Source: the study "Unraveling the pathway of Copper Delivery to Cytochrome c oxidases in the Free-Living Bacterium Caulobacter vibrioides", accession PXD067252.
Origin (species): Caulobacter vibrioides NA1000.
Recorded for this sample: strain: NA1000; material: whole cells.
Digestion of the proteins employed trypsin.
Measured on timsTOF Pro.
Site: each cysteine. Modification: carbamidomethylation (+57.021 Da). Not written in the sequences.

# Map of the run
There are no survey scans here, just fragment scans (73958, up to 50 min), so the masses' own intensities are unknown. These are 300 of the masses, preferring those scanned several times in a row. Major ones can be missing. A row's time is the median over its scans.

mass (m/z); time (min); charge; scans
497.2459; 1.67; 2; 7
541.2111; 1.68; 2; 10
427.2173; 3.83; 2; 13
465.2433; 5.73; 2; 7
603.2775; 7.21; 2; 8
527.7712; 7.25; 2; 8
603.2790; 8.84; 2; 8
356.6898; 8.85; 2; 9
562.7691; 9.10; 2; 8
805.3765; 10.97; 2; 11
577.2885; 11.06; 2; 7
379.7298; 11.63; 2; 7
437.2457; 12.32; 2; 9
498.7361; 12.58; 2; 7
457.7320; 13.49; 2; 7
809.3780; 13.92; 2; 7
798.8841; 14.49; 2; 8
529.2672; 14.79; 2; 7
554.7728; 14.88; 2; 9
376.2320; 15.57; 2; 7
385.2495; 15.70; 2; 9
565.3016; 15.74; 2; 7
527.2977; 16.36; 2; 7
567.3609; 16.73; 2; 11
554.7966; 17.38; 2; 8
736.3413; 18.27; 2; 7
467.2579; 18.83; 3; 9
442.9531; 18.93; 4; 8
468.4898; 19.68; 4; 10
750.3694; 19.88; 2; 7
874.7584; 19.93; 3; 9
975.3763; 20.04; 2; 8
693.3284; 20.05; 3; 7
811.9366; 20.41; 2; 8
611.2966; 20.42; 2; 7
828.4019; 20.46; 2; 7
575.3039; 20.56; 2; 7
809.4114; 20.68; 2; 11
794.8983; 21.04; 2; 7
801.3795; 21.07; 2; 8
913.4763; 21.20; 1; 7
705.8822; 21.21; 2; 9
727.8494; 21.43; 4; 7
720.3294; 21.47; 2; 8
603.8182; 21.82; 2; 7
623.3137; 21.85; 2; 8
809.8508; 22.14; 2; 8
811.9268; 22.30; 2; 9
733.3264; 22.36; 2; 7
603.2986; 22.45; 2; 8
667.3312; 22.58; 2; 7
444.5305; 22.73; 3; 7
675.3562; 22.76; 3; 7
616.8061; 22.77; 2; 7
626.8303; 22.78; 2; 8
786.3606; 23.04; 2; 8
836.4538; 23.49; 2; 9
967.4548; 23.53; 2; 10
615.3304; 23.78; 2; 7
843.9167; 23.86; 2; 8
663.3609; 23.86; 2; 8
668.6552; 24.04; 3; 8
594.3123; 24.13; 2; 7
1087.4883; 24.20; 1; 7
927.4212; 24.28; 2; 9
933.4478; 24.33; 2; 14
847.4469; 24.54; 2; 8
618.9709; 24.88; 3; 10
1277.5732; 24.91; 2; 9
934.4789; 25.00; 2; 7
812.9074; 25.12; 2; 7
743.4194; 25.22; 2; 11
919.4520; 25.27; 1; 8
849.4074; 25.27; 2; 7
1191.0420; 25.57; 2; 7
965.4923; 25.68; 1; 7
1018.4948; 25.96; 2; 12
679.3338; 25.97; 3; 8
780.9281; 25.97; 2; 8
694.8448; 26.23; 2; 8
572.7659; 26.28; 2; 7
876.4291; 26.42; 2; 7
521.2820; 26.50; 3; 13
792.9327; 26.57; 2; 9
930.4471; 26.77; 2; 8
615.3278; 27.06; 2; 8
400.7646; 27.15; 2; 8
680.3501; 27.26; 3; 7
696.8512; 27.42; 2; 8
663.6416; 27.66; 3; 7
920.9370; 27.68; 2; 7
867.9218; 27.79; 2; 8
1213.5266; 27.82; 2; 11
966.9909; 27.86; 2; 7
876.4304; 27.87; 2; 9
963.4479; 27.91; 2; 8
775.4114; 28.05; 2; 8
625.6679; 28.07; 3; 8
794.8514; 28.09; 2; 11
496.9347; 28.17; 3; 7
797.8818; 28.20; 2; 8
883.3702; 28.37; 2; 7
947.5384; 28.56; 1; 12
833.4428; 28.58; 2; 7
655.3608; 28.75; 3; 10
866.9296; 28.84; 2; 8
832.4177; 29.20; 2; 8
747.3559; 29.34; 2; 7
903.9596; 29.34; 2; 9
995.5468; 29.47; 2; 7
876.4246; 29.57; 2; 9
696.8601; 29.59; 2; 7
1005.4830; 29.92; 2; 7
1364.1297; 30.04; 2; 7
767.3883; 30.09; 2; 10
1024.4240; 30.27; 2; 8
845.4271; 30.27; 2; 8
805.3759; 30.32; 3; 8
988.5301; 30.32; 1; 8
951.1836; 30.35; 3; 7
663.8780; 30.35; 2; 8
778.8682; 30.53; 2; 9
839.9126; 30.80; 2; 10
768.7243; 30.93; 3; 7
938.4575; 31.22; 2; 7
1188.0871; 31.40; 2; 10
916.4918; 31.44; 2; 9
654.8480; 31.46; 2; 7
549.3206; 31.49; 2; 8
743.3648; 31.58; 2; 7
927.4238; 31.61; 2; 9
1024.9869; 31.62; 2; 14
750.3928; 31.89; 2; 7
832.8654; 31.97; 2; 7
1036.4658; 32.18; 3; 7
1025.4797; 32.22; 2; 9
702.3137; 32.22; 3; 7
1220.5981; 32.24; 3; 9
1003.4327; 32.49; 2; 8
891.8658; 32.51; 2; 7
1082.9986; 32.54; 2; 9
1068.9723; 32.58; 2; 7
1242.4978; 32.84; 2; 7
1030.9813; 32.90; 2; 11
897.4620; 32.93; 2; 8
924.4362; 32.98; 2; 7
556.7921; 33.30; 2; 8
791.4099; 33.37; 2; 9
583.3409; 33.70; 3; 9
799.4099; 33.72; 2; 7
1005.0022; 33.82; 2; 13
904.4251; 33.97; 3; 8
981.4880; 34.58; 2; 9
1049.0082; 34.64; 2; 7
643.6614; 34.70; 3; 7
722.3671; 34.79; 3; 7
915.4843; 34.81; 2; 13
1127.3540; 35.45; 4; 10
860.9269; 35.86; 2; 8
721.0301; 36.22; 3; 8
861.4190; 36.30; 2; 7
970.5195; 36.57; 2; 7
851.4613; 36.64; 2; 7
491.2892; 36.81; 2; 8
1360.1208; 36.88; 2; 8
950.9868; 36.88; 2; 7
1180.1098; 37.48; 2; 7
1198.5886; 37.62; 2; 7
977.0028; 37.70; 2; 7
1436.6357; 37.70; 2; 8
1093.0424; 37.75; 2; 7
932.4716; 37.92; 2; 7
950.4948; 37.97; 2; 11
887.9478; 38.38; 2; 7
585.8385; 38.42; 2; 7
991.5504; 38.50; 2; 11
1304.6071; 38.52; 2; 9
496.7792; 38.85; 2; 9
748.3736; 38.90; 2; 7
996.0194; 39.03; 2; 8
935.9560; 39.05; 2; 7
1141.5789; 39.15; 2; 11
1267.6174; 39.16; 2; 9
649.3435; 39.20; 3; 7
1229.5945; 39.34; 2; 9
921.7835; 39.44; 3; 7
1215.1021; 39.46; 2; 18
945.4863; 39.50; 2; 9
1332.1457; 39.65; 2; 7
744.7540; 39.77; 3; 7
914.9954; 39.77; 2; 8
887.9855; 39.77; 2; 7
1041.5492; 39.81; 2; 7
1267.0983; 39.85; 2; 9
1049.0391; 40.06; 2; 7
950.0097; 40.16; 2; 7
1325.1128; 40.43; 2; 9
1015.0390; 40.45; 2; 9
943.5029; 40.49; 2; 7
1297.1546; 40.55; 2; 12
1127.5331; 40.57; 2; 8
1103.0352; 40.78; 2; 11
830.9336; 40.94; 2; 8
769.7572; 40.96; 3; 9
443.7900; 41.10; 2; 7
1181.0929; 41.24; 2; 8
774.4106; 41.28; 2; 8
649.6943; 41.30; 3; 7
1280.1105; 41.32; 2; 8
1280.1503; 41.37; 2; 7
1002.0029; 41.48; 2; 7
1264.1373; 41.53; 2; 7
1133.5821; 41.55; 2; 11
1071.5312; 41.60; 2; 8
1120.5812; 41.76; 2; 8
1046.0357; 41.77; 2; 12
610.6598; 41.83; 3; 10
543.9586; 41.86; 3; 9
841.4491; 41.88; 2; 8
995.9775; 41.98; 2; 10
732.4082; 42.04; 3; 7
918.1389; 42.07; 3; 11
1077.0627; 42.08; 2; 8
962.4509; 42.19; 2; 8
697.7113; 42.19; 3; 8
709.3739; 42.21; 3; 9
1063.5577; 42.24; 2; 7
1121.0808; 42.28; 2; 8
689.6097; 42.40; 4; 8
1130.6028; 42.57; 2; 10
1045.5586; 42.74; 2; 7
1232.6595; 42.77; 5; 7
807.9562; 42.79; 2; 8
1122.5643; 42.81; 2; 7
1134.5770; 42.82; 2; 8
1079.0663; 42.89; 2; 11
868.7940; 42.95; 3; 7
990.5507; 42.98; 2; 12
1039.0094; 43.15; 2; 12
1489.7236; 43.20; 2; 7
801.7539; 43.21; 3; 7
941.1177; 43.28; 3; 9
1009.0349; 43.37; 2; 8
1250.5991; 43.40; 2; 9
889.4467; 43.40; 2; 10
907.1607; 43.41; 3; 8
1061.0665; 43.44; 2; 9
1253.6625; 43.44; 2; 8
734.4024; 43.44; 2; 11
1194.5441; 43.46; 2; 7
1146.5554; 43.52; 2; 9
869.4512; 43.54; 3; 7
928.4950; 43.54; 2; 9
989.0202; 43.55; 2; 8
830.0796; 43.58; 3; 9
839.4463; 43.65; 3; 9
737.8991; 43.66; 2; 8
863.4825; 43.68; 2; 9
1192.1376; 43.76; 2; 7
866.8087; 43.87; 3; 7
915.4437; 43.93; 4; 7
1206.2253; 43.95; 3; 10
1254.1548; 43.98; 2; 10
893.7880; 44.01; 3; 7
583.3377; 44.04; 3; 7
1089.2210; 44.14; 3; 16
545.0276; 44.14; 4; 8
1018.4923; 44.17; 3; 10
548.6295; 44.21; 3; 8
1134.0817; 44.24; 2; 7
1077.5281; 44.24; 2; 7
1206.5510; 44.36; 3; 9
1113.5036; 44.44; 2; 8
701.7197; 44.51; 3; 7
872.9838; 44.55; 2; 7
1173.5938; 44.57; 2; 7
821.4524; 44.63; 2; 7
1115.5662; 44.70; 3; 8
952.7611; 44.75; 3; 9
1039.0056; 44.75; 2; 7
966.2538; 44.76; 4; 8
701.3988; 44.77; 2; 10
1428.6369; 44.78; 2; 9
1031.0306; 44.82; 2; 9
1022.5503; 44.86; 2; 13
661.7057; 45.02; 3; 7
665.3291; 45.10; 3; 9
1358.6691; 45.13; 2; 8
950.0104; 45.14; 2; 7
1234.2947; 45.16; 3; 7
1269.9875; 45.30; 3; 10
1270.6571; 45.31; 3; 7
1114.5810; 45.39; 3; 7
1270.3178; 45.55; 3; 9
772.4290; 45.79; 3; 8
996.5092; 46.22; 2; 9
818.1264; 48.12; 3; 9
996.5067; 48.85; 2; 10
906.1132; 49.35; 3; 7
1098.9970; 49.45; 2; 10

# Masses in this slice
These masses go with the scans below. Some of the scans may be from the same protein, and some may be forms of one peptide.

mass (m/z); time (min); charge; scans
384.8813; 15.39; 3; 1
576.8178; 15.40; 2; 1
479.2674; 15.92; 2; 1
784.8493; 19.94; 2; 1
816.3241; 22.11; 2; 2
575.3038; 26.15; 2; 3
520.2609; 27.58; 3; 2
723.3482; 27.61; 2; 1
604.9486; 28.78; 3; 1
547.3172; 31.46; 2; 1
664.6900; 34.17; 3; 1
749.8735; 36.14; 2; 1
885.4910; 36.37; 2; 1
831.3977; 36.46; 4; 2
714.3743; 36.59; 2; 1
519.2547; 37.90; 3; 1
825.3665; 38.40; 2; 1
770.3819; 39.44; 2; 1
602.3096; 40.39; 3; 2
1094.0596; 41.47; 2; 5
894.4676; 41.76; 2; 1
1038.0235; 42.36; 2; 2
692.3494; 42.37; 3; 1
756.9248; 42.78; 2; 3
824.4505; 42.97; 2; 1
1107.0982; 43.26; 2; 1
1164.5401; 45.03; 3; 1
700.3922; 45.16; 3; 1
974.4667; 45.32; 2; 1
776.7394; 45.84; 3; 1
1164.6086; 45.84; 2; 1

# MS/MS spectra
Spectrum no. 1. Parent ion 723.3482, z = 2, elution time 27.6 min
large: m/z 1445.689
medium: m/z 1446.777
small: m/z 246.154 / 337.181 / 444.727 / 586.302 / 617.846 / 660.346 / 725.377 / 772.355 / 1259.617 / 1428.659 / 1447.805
Ranked matches:
#1 GELEEVEREEAR (prob. 90%)
Labelled peaks: y2 +AR 246.154 | y5 +REE 660.346 | y7^2 +VE 444.727 | y10 +LEE 1259.617 | y6-17 772.355 | precursor 1445.689

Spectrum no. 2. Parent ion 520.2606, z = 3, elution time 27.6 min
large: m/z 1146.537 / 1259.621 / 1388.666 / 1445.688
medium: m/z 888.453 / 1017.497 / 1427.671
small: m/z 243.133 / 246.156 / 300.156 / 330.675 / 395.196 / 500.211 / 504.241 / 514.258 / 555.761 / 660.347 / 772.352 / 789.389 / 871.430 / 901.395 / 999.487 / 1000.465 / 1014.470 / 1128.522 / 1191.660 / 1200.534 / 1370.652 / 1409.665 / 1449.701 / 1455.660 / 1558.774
Against scan 1, the neutral mass is about 113.08 Da heavier. Recurring here: that scan's y2, y5 and y10.
Ranked matches:
#1 LGELEEVEREEAR (prob. 99%)
Labelled peaks: y2 +AR 246.156 | y4 +EE 504.241 | y5 +R 660.347 | y5^2 330.675 | y6 +E 789.389 | y6^2 395.196 | y7 +V 888.453 | y8 +E 1017.497 | y9 +E 1146.537 | y10 +L 1259.621 | y11 +E 1388.666 | y12 +G 1445.688 | b3 +LGE 300.156 | y6-17 772.352 | y7-17 871.430 | y8-18 999.487 | y8-17 1000.465 | y9-18 1128.522 | y11-18 1370.652 | y12-18 1427.671 | precursor-18^3 514.258 | precursor 1558.774 | int(EL) 243.133

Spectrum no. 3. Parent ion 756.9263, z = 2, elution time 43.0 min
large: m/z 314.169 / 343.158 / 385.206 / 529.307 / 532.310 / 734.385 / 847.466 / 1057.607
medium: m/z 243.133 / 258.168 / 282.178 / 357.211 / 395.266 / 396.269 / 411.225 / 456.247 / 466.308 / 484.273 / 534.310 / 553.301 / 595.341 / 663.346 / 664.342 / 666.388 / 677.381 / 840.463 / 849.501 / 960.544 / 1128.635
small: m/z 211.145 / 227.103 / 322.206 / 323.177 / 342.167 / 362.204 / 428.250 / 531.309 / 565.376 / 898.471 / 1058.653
Ranked matches:
#1 AALEAPILAMGIGSAK (prob. 99%)
Labelled peaks: y4 362.204 | y6 +GI 532.310 | y7 +M 663.346 | y8 +A 734.385 | y9 +L 847.466 | y10 +I 960.544 | y11 +P 1057.607 | y11^2 529.307 | y12 +A 1128.635 | b4 385.206 | b5 +A 456.247 | b6 +P 553.301 | b7 +I 666.388 | y14-17^2 677.381 | a4 357.211 | a5 428.250 | int(PI) 211.145 | int(LE) 243.133 | int(ALE) 314.169 | int(APIL) 395.266 | int(LEAP) 411.225

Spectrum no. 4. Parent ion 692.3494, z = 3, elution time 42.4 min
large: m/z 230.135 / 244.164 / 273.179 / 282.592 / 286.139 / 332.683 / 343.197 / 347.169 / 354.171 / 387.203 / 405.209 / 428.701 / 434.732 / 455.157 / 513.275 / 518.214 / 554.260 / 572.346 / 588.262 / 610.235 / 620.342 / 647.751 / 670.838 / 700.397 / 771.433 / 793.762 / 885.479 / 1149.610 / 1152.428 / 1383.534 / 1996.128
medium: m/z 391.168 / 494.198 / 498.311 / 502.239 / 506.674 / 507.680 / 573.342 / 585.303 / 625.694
Ranked matches:
#1 VDAFVACAGWLNAQGLSAPK (prob. 90%)
Labelled peaks: y2 +PK 244.164 | y6 572.346 | y7 +Q 700.397 | y8 +A 771.433 | y9 +N 885.479 | b3 +VDA 286.139 | y9-17^2 434.732 | b6-18 585.303

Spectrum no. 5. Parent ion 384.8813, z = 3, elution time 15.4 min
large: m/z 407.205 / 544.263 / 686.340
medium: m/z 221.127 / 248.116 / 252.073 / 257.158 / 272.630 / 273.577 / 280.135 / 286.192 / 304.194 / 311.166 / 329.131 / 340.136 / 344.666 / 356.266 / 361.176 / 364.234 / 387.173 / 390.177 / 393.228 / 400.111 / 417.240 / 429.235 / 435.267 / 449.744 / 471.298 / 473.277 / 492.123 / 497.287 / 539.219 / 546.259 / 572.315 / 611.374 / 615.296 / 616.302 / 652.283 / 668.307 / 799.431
Ranked matches:
#1 KQPLAAHMTR (prob. 99%)
Labelled peaks: y3 +MTR 407.205 | y4 +H 544.263 | y5 +A 615.296 | y6 +A 686.340 | y7 +L 799.431 | b2 +KQ 257.158 | y3-17 390.177

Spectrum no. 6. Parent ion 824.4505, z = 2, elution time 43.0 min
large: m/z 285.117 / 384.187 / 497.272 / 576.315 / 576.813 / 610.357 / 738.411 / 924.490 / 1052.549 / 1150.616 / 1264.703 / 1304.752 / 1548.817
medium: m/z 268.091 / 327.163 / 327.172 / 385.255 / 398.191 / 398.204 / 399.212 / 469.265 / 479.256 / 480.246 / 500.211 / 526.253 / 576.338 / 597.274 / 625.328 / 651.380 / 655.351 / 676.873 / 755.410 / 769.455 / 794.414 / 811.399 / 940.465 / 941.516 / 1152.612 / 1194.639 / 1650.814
Ranked matches: unknown

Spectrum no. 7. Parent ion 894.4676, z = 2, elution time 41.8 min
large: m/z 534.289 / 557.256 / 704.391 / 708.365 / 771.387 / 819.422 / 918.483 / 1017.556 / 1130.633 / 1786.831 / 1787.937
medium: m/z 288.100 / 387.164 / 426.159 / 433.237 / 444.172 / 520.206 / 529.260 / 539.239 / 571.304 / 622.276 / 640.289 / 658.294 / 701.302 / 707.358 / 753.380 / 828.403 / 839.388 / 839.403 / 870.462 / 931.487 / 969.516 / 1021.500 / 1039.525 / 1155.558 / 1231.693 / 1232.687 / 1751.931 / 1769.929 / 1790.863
Ranked matches:
#1 EAGGELTLVVDGLTTQGK (prob. 99%)
Labelled peaks: y4 433.237 | y5 +T 534.289 | y7 +GL 704.391 | y8 +D 819.422 | y9 +V 918.483 | y10 +V 1017.556 | y11 +L 1130.633 | y12 +T 1231.693 | b5 444.172 | b6 +L 557.256 | b7 +T 658.294 | b8 +L 771.387 | b9 +V 870.462 | b10 +V 969.516 | b5-18 426.159 | b6-18 539.239 | b7-18 640.289 | b8-18 753.380 | a6 529.260 | precursor 1787.937 | y12 isotope 1232.687

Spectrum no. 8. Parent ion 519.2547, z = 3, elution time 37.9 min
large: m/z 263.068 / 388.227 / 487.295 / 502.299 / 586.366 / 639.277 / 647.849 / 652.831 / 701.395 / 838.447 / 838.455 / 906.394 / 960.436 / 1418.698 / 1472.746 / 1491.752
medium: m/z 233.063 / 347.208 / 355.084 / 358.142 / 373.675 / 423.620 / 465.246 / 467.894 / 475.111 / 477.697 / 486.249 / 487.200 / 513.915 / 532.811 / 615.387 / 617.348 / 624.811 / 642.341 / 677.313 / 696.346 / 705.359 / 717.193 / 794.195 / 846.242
Ranked matches:
#1 M(ox)DDNLLHDVVAAAR (prob. 99%)
Labelled peaks: y4 388.227 | y5 +V 487.295 | y6 +V 586.366 | y7 +D 701.395 | y8 +H 838.455 | y10^2 +LL 532.811 | b2 +M(ox)D 263.068 | y13-17^2 696.346 | b4-17 475.111 | b8-64 906.394

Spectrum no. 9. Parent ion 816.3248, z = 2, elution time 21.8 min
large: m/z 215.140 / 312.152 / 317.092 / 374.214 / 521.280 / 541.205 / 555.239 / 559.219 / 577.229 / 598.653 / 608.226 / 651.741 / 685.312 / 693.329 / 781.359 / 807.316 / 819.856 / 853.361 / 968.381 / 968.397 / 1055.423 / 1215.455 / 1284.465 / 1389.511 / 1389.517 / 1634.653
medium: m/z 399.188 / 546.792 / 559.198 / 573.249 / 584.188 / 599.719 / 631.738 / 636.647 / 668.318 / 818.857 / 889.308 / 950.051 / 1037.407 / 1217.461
Ranked matches: none found

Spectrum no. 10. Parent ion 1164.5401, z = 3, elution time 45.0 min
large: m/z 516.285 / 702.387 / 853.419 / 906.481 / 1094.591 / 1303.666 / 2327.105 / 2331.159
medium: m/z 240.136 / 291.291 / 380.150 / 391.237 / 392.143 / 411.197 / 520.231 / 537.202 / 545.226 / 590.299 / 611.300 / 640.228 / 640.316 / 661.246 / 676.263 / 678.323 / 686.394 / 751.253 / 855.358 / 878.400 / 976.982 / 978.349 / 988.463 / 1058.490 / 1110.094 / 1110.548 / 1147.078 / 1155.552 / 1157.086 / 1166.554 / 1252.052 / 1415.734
Ranked matches:
#1 ISGSALVGGETAEMPGMYADGEYDLAGFSVGAVNR (prob. 60%)
Labelled peaks: y5 516.285 | y7 +SV 702.387 | y9 +GF 906.481 | y24-17^2 1252.052 | b3-18 240.136

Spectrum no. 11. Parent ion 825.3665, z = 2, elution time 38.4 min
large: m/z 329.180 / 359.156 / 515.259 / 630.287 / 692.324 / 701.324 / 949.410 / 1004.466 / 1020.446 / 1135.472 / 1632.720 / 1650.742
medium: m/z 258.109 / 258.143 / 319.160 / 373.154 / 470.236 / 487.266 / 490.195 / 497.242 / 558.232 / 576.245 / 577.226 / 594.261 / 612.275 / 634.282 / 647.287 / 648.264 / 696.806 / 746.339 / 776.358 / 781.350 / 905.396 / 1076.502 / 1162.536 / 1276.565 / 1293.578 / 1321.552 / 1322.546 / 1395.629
Ranked matches:
#1 SGLAWDAPCPFEDGK (prob. 99%)
Labelled peaks: y3 +DGK 319.160 | y6 +PFE 692.324 | y8 +PC 949.410 | y9 +A 1020.446 | y10 +D 1135.472 | y11 +W 1321.552 | y12^2 +A 696.806 | b3 +SGL 258.143 | b4 +A 329.180 | b5 +W 515.259 | b6 +D 630.287 | b7 +A 701.324 | b6-18 612.275 | a5 487.266 | y11 isotope 1322.546

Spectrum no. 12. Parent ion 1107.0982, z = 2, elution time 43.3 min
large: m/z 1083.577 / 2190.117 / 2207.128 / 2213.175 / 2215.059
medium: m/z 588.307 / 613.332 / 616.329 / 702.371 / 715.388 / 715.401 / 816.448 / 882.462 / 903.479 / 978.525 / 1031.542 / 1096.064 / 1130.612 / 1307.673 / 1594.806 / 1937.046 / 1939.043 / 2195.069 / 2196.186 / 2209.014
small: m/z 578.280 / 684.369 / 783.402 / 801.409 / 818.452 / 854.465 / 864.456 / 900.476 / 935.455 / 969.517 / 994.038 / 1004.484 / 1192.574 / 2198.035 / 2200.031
Ranked matches:
#1 YLPELVTSGAVPVEAVDQAVR (prob. 90%)
Labelled peaks: y5 588.307 | y10 1083.577 | y19 1937.046 | b5 616.329 | b6 +V 715.401 | b7 +T 816.448 | b8 +S 903.479 | b10 +GA 1031.542 | b11 +V 1130.612 | y9-17 969.517 | precursor 2213.175

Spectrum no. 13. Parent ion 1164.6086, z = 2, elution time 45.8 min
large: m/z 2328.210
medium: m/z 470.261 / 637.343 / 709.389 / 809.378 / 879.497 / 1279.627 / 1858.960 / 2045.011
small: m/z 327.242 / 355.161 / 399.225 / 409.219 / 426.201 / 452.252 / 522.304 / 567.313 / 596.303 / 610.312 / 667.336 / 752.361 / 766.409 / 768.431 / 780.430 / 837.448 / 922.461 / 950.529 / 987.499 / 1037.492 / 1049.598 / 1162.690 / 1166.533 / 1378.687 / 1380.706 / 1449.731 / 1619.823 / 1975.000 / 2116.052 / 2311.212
Ranked matches:
#1 VLAADPAAGLAVLEDLGDDLYAR (prob. 99%)
Labelled peaks: y3 +YAR 409.219 | y4 +L 522.304 | y5 +D 637.343 | y6 +D 752.361 | y7 +G 809.378 | y8 +L 922.461 | y9 +D 1037.492 | y10 +E 1166.533 | y11 +L 1279.627 | y12 +V 1378.687 | y13 +A 1449.731 | y15 +GL 1619.823 | y18 +PAA 1858.960 | y19^2 +D 987.499 | y20 +A 2045.011 | y21 +A 2116.052 | b5 470.261 | b6 +P 567.313 | b8 +AA 709.389 | b9 +G 766.409 | b10 +L 879.497 | b11 +A 950.529 | b12 +V 1049.598 | b13 +L 1162.690 | b5-18 452.252 | precursor 2328.210 | int(AADP) 355.161

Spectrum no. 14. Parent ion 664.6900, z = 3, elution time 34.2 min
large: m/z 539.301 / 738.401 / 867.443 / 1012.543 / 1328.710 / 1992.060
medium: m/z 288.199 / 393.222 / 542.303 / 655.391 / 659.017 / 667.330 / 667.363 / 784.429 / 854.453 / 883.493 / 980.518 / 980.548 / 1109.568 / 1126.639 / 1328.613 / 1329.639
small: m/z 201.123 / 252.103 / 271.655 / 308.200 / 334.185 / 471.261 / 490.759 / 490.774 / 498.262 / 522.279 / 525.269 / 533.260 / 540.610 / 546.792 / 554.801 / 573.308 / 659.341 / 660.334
Ranked matches:
#1 RTVNALEVELQ(deam)AQHNLR (prob. 99%)
Labelled peaks: y2 +LR 288.199 | y4 +HN 539.301 | y5 +Q 667.363 | y5^2 334.185 | y6 +A 738.401 | y7 +Q(deam) 867.443 | y8 +L 980.518 | y8^2 490.774 | y9 +E 1109.568 | b4 471.261 | b5 +A 542.303 | b5^2 271.655 | b6 +L 655.391 | b7 +E 784.429 | b8 +V 883.493 | b9 +E 1012.543 | y4-17 522.279 | y11-18^2 660.334 | b5-17 525.269 | b9-17^2 498.262 | b10-17^2 554.801 | precursor-17^3 659.017 | precursor 1992.060 | int(TV) 201.123

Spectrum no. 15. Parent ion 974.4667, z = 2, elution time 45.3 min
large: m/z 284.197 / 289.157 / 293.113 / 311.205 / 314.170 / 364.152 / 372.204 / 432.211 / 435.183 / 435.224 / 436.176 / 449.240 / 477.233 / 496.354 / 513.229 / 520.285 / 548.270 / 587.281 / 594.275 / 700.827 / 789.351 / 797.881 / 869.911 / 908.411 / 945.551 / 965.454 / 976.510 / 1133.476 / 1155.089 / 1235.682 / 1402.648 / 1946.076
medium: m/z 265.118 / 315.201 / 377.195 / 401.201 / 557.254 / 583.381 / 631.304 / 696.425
Ranked matches:
#1 YEAIAPGLTEYFSEAMR (prob. 90%)
Labelled peaks: y3 +AMR 377.195 | y12^2 700.827 | b2 +YE 293.113 | b3 +A 364.152 | b4 +I 477.233 | b5 +A 548.270 | a2 265.118 | a4 449.240 | precursor-18^2 965.454 | int(EAI) 314.170 | int(GLTE) 401.201 | int(FSEA) 435.183

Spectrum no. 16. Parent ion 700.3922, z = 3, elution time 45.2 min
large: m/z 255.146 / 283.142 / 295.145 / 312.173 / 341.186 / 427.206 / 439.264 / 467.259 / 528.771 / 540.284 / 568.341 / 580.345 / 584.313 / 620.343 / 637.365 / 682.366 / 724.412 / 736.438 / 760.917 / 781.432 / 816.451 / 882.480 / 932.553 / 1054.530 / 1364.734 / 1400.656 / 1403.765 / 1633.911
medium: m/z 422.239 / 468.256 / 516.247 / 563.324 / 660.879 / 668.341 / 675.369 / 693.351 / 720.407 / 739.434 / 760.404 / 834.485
Ranked matches:
#1 APANILGVPVLGDTGALLDHR (prob. 99%)
Labelled peaks: y2 +HR 312.173 | y3 +D 427.206 | y4 +L 540.284 | y6 +AL 724.412 | y7 +G 781.432 | y8 +T 882.480 | y10 +GD 1054.530 | y11^2 +L 584.313 | y13^2 +PV 682.366 | y15^2 +GV 760.404 | b5 467.259 | b6 +L 580.345 | b7 +G 637.365 | b8 +V 736.438 | b10 +PV 932.553 | b6-17 563.324 | b7-17 620.343 | b9-17 816.451 | a5 439.264 | int(PAN) 283.142

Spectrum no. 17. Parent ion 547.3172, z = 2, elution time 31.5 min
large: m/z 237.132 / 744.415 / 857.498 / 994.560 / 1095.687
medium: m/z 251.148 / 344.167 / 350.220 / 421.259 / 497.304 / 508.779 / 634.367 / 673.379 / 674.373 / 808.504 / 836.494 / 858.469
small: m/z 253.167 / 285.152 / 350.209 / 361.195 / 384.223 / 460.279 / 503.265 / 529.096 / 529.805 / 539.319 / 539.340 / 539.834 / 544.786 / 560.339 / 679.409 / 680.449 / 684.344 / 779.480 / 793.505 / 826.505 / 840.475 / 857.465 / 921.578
Ranked matches:
#1 VHLANVVWR (prob. 99%)
Labelled peaks: y2 +WR 361.195 | y5 +NVV 673.379 | y6 +A 744.415 | y7 +L 857.498 | y8 +H 994.560 | b2 +VH 237.132 | b3 +L 350.220 | b4 +A 421.259 | b6 +NV 634.367 | y2-17 344.167 | y7-17 840.475 | int(HL) 251.148 | int(ANVV) 384.223

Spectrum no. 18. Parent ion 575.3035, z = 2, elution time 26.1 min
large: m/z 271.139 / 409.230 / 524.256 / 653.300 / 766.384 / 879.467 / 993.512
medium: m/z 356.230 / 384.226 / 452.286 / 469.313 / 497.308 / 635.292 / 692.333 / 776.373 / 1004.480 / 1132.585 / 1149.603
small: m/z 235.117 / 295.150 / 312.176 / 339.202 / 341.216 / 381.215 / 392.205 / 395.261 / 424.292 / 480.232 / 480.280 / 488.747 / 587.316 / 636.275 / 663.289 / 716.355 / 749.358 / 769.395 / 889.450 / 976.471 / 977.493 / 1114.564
Ranked matches:
#1 GVNLLEDPHR (prob. 99%)
Labelled peaks: y2 +HR 312.176 | y3 +P 409.230 | y4 +D 524.256 | y5 +E 653.300 | y6 +L 766.384 | y7 +L 879.467 | y8 +N 993.512 | b3 +GVN 271.139 | b4 +L 384.226 | b5 +L 497.308 | y2-17 295.150 | y3-17 392.205 | y5-18 635.292 | y5-17 636.275 | y6-17 749.358 | y8-17^2 488.747 | b5-17 480.280 | a4 356.230 | a5 469.313 | precursor 1149.603 | int(PH) 235.117 | int(NLL) 341.216

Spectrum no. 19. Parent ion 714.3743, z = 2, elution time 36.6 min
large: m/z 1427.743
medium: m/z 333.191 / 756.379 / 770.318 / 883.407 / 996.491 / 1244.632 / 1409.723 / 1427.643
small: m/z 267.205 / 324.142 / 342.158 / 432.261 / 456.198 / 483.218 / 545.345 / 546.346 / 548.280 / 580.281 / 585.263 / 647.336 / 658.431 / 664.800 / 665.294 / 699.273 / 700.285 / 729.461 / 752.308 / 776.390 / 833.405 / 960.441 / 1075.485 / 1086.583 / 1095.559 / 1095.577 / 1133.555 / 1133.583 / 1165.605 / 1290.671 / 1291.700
Ranked matches:
#1 HGFNNEAILVWK (prob. 99%)
Labelled peaks: y2 +WK 333.191 | y3 +V 432.261 | y4 +L 545.345 | y5 +I 658.431 | y6 +A 729.461 | y9 +NNE 1086.583 | y11 +GF 1290.671 | b3 +HGF 342.158 | b4 +N 456.198 | b6 +NE 699.273 | b7 +A 770.318 | b8 +I 883.407 | b9 +L 996.491 | b10 +V 1095.559 | b10^2 548.280 | b3-18 324.142 | b7-18 752.308 | precursor 1427.743

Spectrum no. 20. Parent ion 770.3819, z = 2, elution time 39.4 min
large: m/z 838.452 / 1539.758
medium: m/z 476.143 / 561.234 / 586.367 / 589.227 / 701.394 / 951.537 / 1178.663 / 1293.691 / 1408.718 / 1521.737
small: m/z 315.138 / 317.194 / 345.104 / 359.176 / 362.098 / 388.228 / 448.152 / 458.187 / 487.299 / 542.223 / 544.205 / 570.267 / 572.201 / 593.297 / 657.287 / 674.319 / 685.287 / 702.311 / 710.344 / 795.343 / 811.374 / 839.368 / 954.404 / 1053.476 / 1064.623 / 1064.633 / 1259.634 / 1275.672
Against scan 8, this peptide measures about 15.99 Da lighter. Recurring here: scan 8's y4, y5, y6, y7 and y8.
Ranked matches:
#1 MDDNLLHDVVAAAR (prob. 99%)
Labelled peaks: y3 +AAR 317.194 | y4 +A 388.228 | y5 +V 487.299 | y6 +V 586.367 | y7 +D 701.394 | y8 +H 838.452 | y9 +L 951.537 | y10 +L 1064.623 | y11 +N 1178.663 | y12 +D 1293.691 | y13 +D 1408.718 | b3 +MDD 362.098 | b4 +N 476.143 | b5 +L 589.227 | b6 +L 702.311 | b7 +H 839.368 | b8 +D 954.404 | b9 +V 1053.476 | y12-18 1275.672 | b5-17 572.201 | b6-17 685.287 | b13-18^2 674.319 | a4 448.152 | a5 561.234 | a7 811.374 | precursor 1539.758 | int(DDN) 345.104 | int(DDNL) 458.187

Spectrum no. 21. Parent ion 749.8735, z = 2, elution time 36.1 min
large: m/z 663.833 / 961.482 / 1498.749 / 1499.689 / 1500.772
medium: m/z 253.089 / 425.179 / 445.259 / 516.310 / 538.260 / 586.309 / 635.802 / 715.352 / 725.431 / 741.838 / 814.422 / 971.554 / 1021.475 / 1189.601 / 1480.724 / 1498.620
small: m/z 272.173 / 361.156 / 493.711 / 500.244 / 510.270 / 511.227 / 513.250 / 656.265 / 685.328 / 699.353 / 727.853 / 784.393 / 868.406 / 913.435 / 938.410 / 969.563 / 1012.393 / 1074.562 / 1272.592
Ranked matches:
#1 TAHDIFVEWQPR (prob. 99%)
Labelled peaks: y2 +PR 272.173 | y4 +WQ 586.309 | y5 +E 715.352 | y6 +V 814.422 | y7 +F 961.482 | y8 +I 1074.562 | y9 +D 1189.601 | y10^2 +H 663.833 | y11^2 +A 699.353 | b4 425.179 | b5 +I 538.260 | b6 +F 685.328 | b7 +V 784.393 | b8 +E 913.435 | a5 510.270 | precursor 1498.749

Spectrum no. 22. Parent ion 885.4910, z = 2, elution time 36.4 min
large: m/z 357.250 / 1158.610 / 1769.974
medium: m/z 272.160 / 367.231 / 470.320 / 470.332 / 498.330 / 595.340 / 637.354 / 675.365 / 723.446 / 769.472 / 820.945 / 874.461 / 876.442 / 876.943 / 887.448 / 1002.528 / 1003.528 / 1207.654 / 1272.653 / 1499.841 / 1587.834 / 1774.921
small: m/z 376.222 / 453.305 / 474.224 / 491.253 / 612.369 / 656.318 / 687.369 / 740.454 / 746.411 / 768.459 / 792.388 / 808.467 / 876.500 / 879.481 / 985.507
Ranked matches:
#1 IGTLINGVGAQAALDTQK (prob. 99%)
Labelled peaks: y3 +TQK 376.222 | y4 +D 491.253 | y6 +AL 675.365 | y7 +A 746.411 | y8 +Q 874.461 | y10 +GA 1002.528 | y12 +GV 1158.610 | y13 +N 1272.653 | b3 +IGT 272.160 | b5 +LI 498.330 | b6 +N 612.369 | b8 +GV 768.459 | y4-17 474.224 | y10-17 985.507 | b4-18 367.231 | b6-17 595.340 | b9-17 808.467 | b10-17 879.481 | a5 470.332 | precursor 1769.974 | y10 isotope 1003.528

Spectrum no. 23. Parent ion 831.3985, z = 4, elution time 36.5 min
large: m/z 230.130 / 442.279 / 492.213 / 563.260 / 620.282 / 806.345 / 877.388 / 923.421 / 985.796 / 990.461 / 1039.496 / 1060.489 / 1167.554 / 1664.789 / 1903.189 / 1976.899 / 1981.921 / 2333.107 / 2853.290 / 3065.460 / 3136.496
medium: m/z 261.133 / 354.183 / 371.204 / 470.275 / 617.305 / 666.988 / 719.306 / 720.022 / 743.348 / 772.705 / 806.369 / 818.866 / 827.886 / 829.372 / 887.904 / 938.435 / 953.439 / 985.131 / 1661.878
Ranked matches:
#1 WALVTSDGFHGAHAATGHSISASAIAGEGAGMER (prob. 90%)
Labelled peaks: y5 563.260 | y6 +G 620.282 | y8 +GE 806.345 | y9 +A 877.388 | y10 +I 990.461 | y30 2853.290 | y32 +LV 3065.460 | y33 +A 3136.496 | b3 +WAL 371.204 | b4 +V 470.275 | b24 2333.107 | a2 230.130 | a4 442.279

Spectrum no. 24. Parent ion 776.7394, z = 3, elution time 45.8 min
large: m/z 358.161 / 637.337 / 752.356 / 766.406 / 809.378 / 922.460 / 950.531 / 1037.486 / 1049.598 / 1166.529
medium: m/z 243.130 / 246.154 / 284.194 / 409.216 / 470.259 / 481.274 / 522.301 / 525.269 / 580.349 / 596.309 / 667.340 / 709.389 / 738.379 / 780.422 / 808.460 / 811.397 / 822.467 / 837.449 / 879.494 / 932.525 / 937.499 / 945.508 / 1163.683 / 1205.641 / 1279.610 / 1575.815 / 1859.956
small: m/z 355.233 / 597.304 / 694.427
Same neutral mass as scan 13, in a different charge state and at about the same time. Recurring here: that scan's y4, y5, y6, y7, y8, y9, y10 and y11.
Ranked matches:
#1 VLAADPAAGLAVLEDLGDDLYAR (prob. 99%)
Labelled peaks: y2 +AR 246.154 | y3 +Y 409.216 | y4 +L 522.301 | y5 +D 637.337 | y6 +D 752.356 | y7 +G 809.378 | y8 +L 922.460 | y9 +D 1037.486 | y10 +E 1166.529 | y11 +L 1279.610 | b3 +VLA 284.194 | b4 +A 355.233 | b5 +D 470.259 | b8 +PAA 709.389 | b9 +G 766.406 | b10 +L 879.494 | b11 +A 950.531 | b12 +V 1049.598 | b11-18 932.525 | int(LED) 358.161 | int(PAAGLA) 481.274

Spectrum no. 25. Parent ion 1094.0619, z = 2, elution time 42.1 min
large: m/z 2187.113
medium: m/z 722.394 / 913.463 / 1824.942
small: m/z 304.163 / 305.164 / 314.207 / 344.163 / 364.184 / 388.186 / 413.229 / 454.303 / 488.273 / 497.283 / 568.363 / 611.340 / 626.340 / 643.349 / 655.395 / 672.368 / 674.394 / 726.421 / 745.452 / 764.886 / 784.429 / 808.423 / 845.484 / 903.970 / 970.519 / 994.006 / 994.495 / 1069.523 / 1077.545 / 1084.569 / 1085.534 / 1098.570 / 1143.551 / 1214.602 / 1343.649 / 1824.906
Ranked matches:
#1 TVYPISLAEAASFDPHLAER (prob. 90%)
Labelled peaks: y2 +ER 304.163 | y4 +LA 488.273 | y6 +PH 722.394 | y18^2 994.006 | b3 +TVY 364.184 | b8 845.484 | y17-17^2 903.970 | b6-18 643.349 | b11-18 1098.570 | precursor-17^2 1085.534 | precursor 2187.113

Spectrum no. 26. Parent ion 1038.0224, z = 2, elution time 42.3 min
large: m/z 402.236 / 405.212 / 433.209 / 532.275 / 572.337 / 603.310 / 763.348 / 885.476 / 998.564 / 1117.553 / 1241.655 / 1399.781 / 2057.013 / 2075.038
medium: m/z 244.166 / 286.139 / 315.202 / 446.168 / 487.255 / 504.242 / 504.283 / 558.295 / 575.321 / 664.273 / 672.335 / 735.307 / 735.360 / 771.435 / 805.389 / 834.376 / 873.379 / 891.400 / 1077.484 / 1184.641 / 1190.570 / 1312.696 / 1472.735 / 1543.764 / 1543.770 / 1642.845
Same neutral mass as scan 4, in a different charge state and at about the same time. The peaks in common include that scan's b3, y2, y6, y8 and y9.
Ranked matches:
#1 VDAFVACAGWLNAQGLSAPK (prob. 99%)
Labelled peaks: y2 +PK 244.166 | y3 +A 315.202 | y4 +S 402.236 | y6 +GL 572.337 | y8 +AQ 771.435 | y9 +N 885.476 | y10 +L 998.564 | y11 +W 1184.641 | y12 +G 1241.655 | y13 +A 1312.696 | y14 +C 1472.735 | y15 +A 1543.770 | y16 +V 1642.845 | b3 +VDA 286.139 | b4 +F 433.209 | b5 +V 532.275 | b6 +A 603.310 | b7 +C 763.348 | b8 +A 834.376 | b9 +G 891.400 | b10 +W 1077.484 | b11 +L 1190.570 | b9-18 873.379 | a4 405.212 | a5 504.283 | a6 575.321 | precursor 2075.038

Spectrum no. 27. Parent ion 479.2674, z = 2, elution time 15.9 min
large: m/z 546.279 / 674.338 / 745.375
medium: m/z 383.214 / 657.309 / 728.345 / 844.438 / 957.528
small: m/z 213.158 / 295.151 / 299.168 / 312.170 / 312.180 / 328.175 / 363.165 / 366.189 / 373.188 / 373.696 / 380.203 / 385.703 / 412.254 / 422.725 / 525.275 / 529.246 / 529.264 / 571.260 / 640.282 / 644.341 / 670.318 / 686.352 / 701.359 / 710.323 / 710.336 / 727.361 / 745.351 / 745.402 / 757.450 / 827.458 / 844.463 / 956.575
Ranked matches:
#1 LVAQYAHR (prob. 99%)
Labelled peaks: y2 +HR 312.180 | y3 +A 383.214 | y4 +Y 546.279 | y5 +Q 674.338 | y6 +A 745.375 | y6^2 373.188 | y7 +V 844.438 | y7^2 422.725 | b2 +LV 213.158 | b4 +AQ 412.254 | y2-17 295.151 | y3-17 366.189 | y4-17 529.246 | y5-17 657.309 | y6-17 728.345 | precursor 957.528 | int(AQY) 363.165

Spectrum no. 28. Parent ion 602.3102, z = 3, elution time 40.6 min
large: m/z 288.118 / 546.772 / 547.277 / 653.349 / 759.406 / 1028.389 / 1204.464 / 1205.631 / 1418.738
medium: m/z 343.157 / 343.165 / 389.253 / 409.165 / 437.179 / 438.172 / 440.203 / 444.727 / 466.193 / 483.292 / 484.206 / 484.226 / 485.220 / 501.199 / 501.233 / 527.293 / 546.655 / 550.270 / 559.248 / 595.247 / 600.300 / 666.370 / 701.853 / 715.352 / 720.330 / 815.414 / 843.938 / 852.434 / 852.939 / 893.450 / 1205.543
Ranked matches:
#1 TGEVNVLGVFDDRLDR (prob. 90%)
Labelled peaks: y9^2 546.772 | y10 +L 1205.631 | y12 +NV 1418.738 | y13^2 +V 759.406 | y15^2 +GE 852.434 | b3 +TGE 288.118 | b5 +VN 501.233 | b6 +V 600.300 | b13^2 701.853 | y14-17^2 815.414 | y15-17^2 843.938 | b5-17 484.206 | y15^2 isotope 852.939

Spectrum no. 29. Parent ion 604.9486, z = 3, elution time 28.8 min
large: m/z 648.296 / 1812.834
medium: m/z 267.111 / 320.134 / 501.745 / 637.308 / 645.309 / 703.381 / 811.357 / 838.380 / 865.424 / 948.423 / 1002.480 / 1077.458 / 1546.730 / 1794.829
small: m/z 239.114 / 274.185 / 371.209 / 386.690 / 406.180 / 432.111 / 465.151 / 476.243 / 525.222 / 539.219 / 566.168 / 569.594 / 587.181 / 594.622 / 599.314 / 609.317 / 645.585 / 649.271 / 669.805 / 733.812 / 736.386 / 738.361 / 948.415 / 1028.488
Ranked matches:
#1 HEAWLVEHYGDEATR (prob. 99%)
Labelled peaks: y4 476.243 | y6 +GD 648.296 | y7 +Y 811.357 | y7^2 406.180 | y8 +H 948.415 | y9 +E 1077.458 | y11^2 +LV 645.309 | y12^2 +W 738.361 | y13 +A 1546.730 | y14^2 +E 838.380 | b2 +HE 267.111 | b5 +AWL 637.308 | b6 +V 736.386 | b7 +E 865.424 | b8 +H 1002.480 | b8^2 501.745 | b12^2 733.812 | b3-18 320.134 | a2 239.114 | a5 609.317 | precursor 1812.834 | int(AWL) 371.209

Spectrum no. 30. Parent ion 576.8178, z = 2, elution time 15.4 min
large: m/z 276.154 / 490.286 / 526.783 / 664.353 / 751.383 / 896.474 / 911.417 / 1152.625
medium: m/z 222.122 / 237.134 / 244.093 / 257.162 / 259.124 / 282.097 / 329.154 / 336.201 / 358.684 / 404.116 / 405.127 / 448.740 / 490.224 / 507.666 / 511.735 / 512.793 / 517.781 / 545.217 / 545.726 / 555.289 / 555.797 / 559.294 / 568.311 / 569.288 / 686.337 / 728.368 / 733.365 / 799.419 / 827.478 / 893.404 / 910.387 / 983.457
The same neutral mass as scan 5, at another charge and at about the same time. Recurring here: that scan's b2, y6 and y7.
Ranked matches:
#1 KQPLAAHMTR (prob. 90%)
Labelled peaks: y6 686.337 | y7 +L 799.419 | y8 +P 896.474 | y8^2 448.740 | b2 +KQ 257.162 | b3-18 336.201 | precursor 1152.625

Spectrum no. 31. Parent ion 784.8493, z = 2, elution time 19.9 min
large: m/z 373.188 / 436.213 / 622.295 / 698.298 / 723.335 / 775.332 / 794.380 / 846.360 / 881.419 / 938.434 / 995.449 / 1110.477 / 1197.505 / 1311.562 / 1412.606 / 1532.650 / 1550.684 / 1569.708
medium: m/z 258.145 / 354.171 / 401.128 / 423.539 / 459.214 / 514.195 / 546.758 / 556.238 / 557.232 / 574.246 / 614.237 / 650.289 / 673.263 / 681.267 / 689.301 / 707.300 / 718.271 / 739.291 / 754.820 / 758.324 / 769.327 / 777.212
Ranked matches:
#1 GVTNSDGGSATWSSSR (prob. 99%)
Labelled peaks: y4 436.213 | y5 +W 622.295 | y6 +T 723.335 | y7 +A 794.380 | y8 +S 881.419 | y9 +G 938.434 | y10 +G 995.449 | y11 +D 1110.477 | y12 +S 1197.505 | y13 +N 1311.562 | y14 +T 1412.606 | b3 +GVT 258.145 | b5 +NS 459.214 | b6 +D 574.246 | b9 +GGS 775.332 | b10 +A 846.360 | y14-17^2 698.298 | b4-18 354.171 | b6-18 556.238 | b7-17 614.237

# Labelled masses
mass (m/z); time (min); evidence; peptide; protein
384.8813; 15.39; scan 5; KQPLAAHMTR; hfsE
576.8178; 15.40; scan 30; KQPLAAHMTR; hfsE
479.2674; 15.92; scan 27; LVAQYAHR; hfsE
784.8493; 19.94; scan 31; GVTNSDGGSATWSSSR; Zn-dependent protease family protein (A0A0H3C495)
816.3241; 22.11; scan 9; unknown; -
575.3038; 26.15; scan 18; GVNLLEDPHR; Zn-dependent protease family protein (A0A0H3C495)
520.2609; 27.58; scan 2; LGELEEVEREEAR; Zn-dependent protease family protein (A0A0H3C495)
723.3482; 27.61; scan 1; GELEEVEREEAR; Zn-dependent protease family protein (A0A0H3C495)
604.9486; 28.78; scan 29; HEAWLVEHYGDEATR; skgA
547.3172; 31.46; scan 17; VHLANVVWR; dgrA
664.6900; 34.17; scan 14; RTVNALEVELQ(deam)AQHNLR; -
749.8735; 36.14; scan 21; TAHDIFVEWQPR; amgK
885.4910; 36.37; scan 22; IGTLINGVGAQAALDTQK; beta-glucosidase (A0A0H3C5R6)
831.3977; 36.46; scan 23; WALVTSDGFHGAHAATGHSISASAIAGEGAGMER; Zn-dependent protease family protein (A0A0H3C495)
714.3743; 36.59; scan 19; HGFNNEAILVWK; hfsE
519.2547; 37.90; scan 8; M(ox)DDNLLHDVVAAAR; Zn-dependent protease family protein (A0A0H3C495)
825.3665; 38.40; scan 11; SGLAWDAPCPFEDGK; purM
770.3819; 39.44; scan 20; MDDNLLHDVVAAAR; Zn-dependent protease family protein (A0A0H3C495)
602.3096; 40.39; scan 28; TGEVNVLGVFDDRLDR; hfsE
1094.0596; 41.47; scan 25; TVYPISLAEAASFDPHLAER; beta-glucosidase (A0A0H3C5R6)
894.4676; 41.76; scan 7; EAGGELTLVVDGLTTQGK; rusA
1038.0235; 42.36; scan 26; VDAFVACAGWLNAQGLSAPK; amgK
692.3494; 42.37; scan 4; VDAFVACAGWLNAQGLSAPK; amgK
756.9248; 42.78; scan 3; AALEAPILAMGIGSAK; murJ
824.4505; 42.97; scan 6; unknown; -
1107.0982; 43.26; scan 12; YLPELVTSGAVPVEAVDQAVR; beta-glucosidase (A0A0H3C5R6)
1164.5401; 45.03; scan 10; ISGSALVGGETAEMPGMYADGEYDLAGFSVGAVNR (uncertain); purM, if the peptide is right
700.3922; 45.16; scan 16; APANILGVPVLGDTGALLDHR; hfsE
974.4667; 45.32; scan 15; YEAIAPGLTEYFSEAMR; skgA
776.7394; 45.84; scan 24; VLAADPAAGLAVLEDLGDDLYAR; amgK
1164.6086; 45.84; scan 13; VLAADPAAGLAVLEDLGDDLYAR; amgK

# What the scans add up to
- Scans 1, 2, 8, 18, 20, 23 and 31: 6 peptides of Zn-dependent protease family protein (CCNA_00311, A0A0H3C495). These scans cover residues 1-14, 37-49, 139-188 and 273-282 of its 443 residues.
- Scans 4, 13, 21, 24 and 26: 3 peptides of N-acetylmuramate/N-acetylglucosamine kinase (amgK, Q9A2M2). These scans cover residues 86-128 and 178-189 of its 363 residues.
- Scans 5, 16, 19, 27, 28 and 30: 5 peptides of Polyisoprenylphosphate hexose-1-phosphotransferase hfsE (hfsE, A0A0H3CAU6). These scans cover residues 107-116, 196-232, 347-358 and 430-437 of its 501 residues.
- Scans 12, 22 and 25: 3 peptides of beta-glucosidase (CCNA_01162, A0A0H3C5R6). These scans cover residues 94-111, 135-154 and 344-364 of its 767 residues.
- Scans 15 and 29: 2 peptides of HTH-type transcriptional regulator SkgA (skgA, B8H172). These scans cover residues 132-146 and 233-249 of its 255 residues.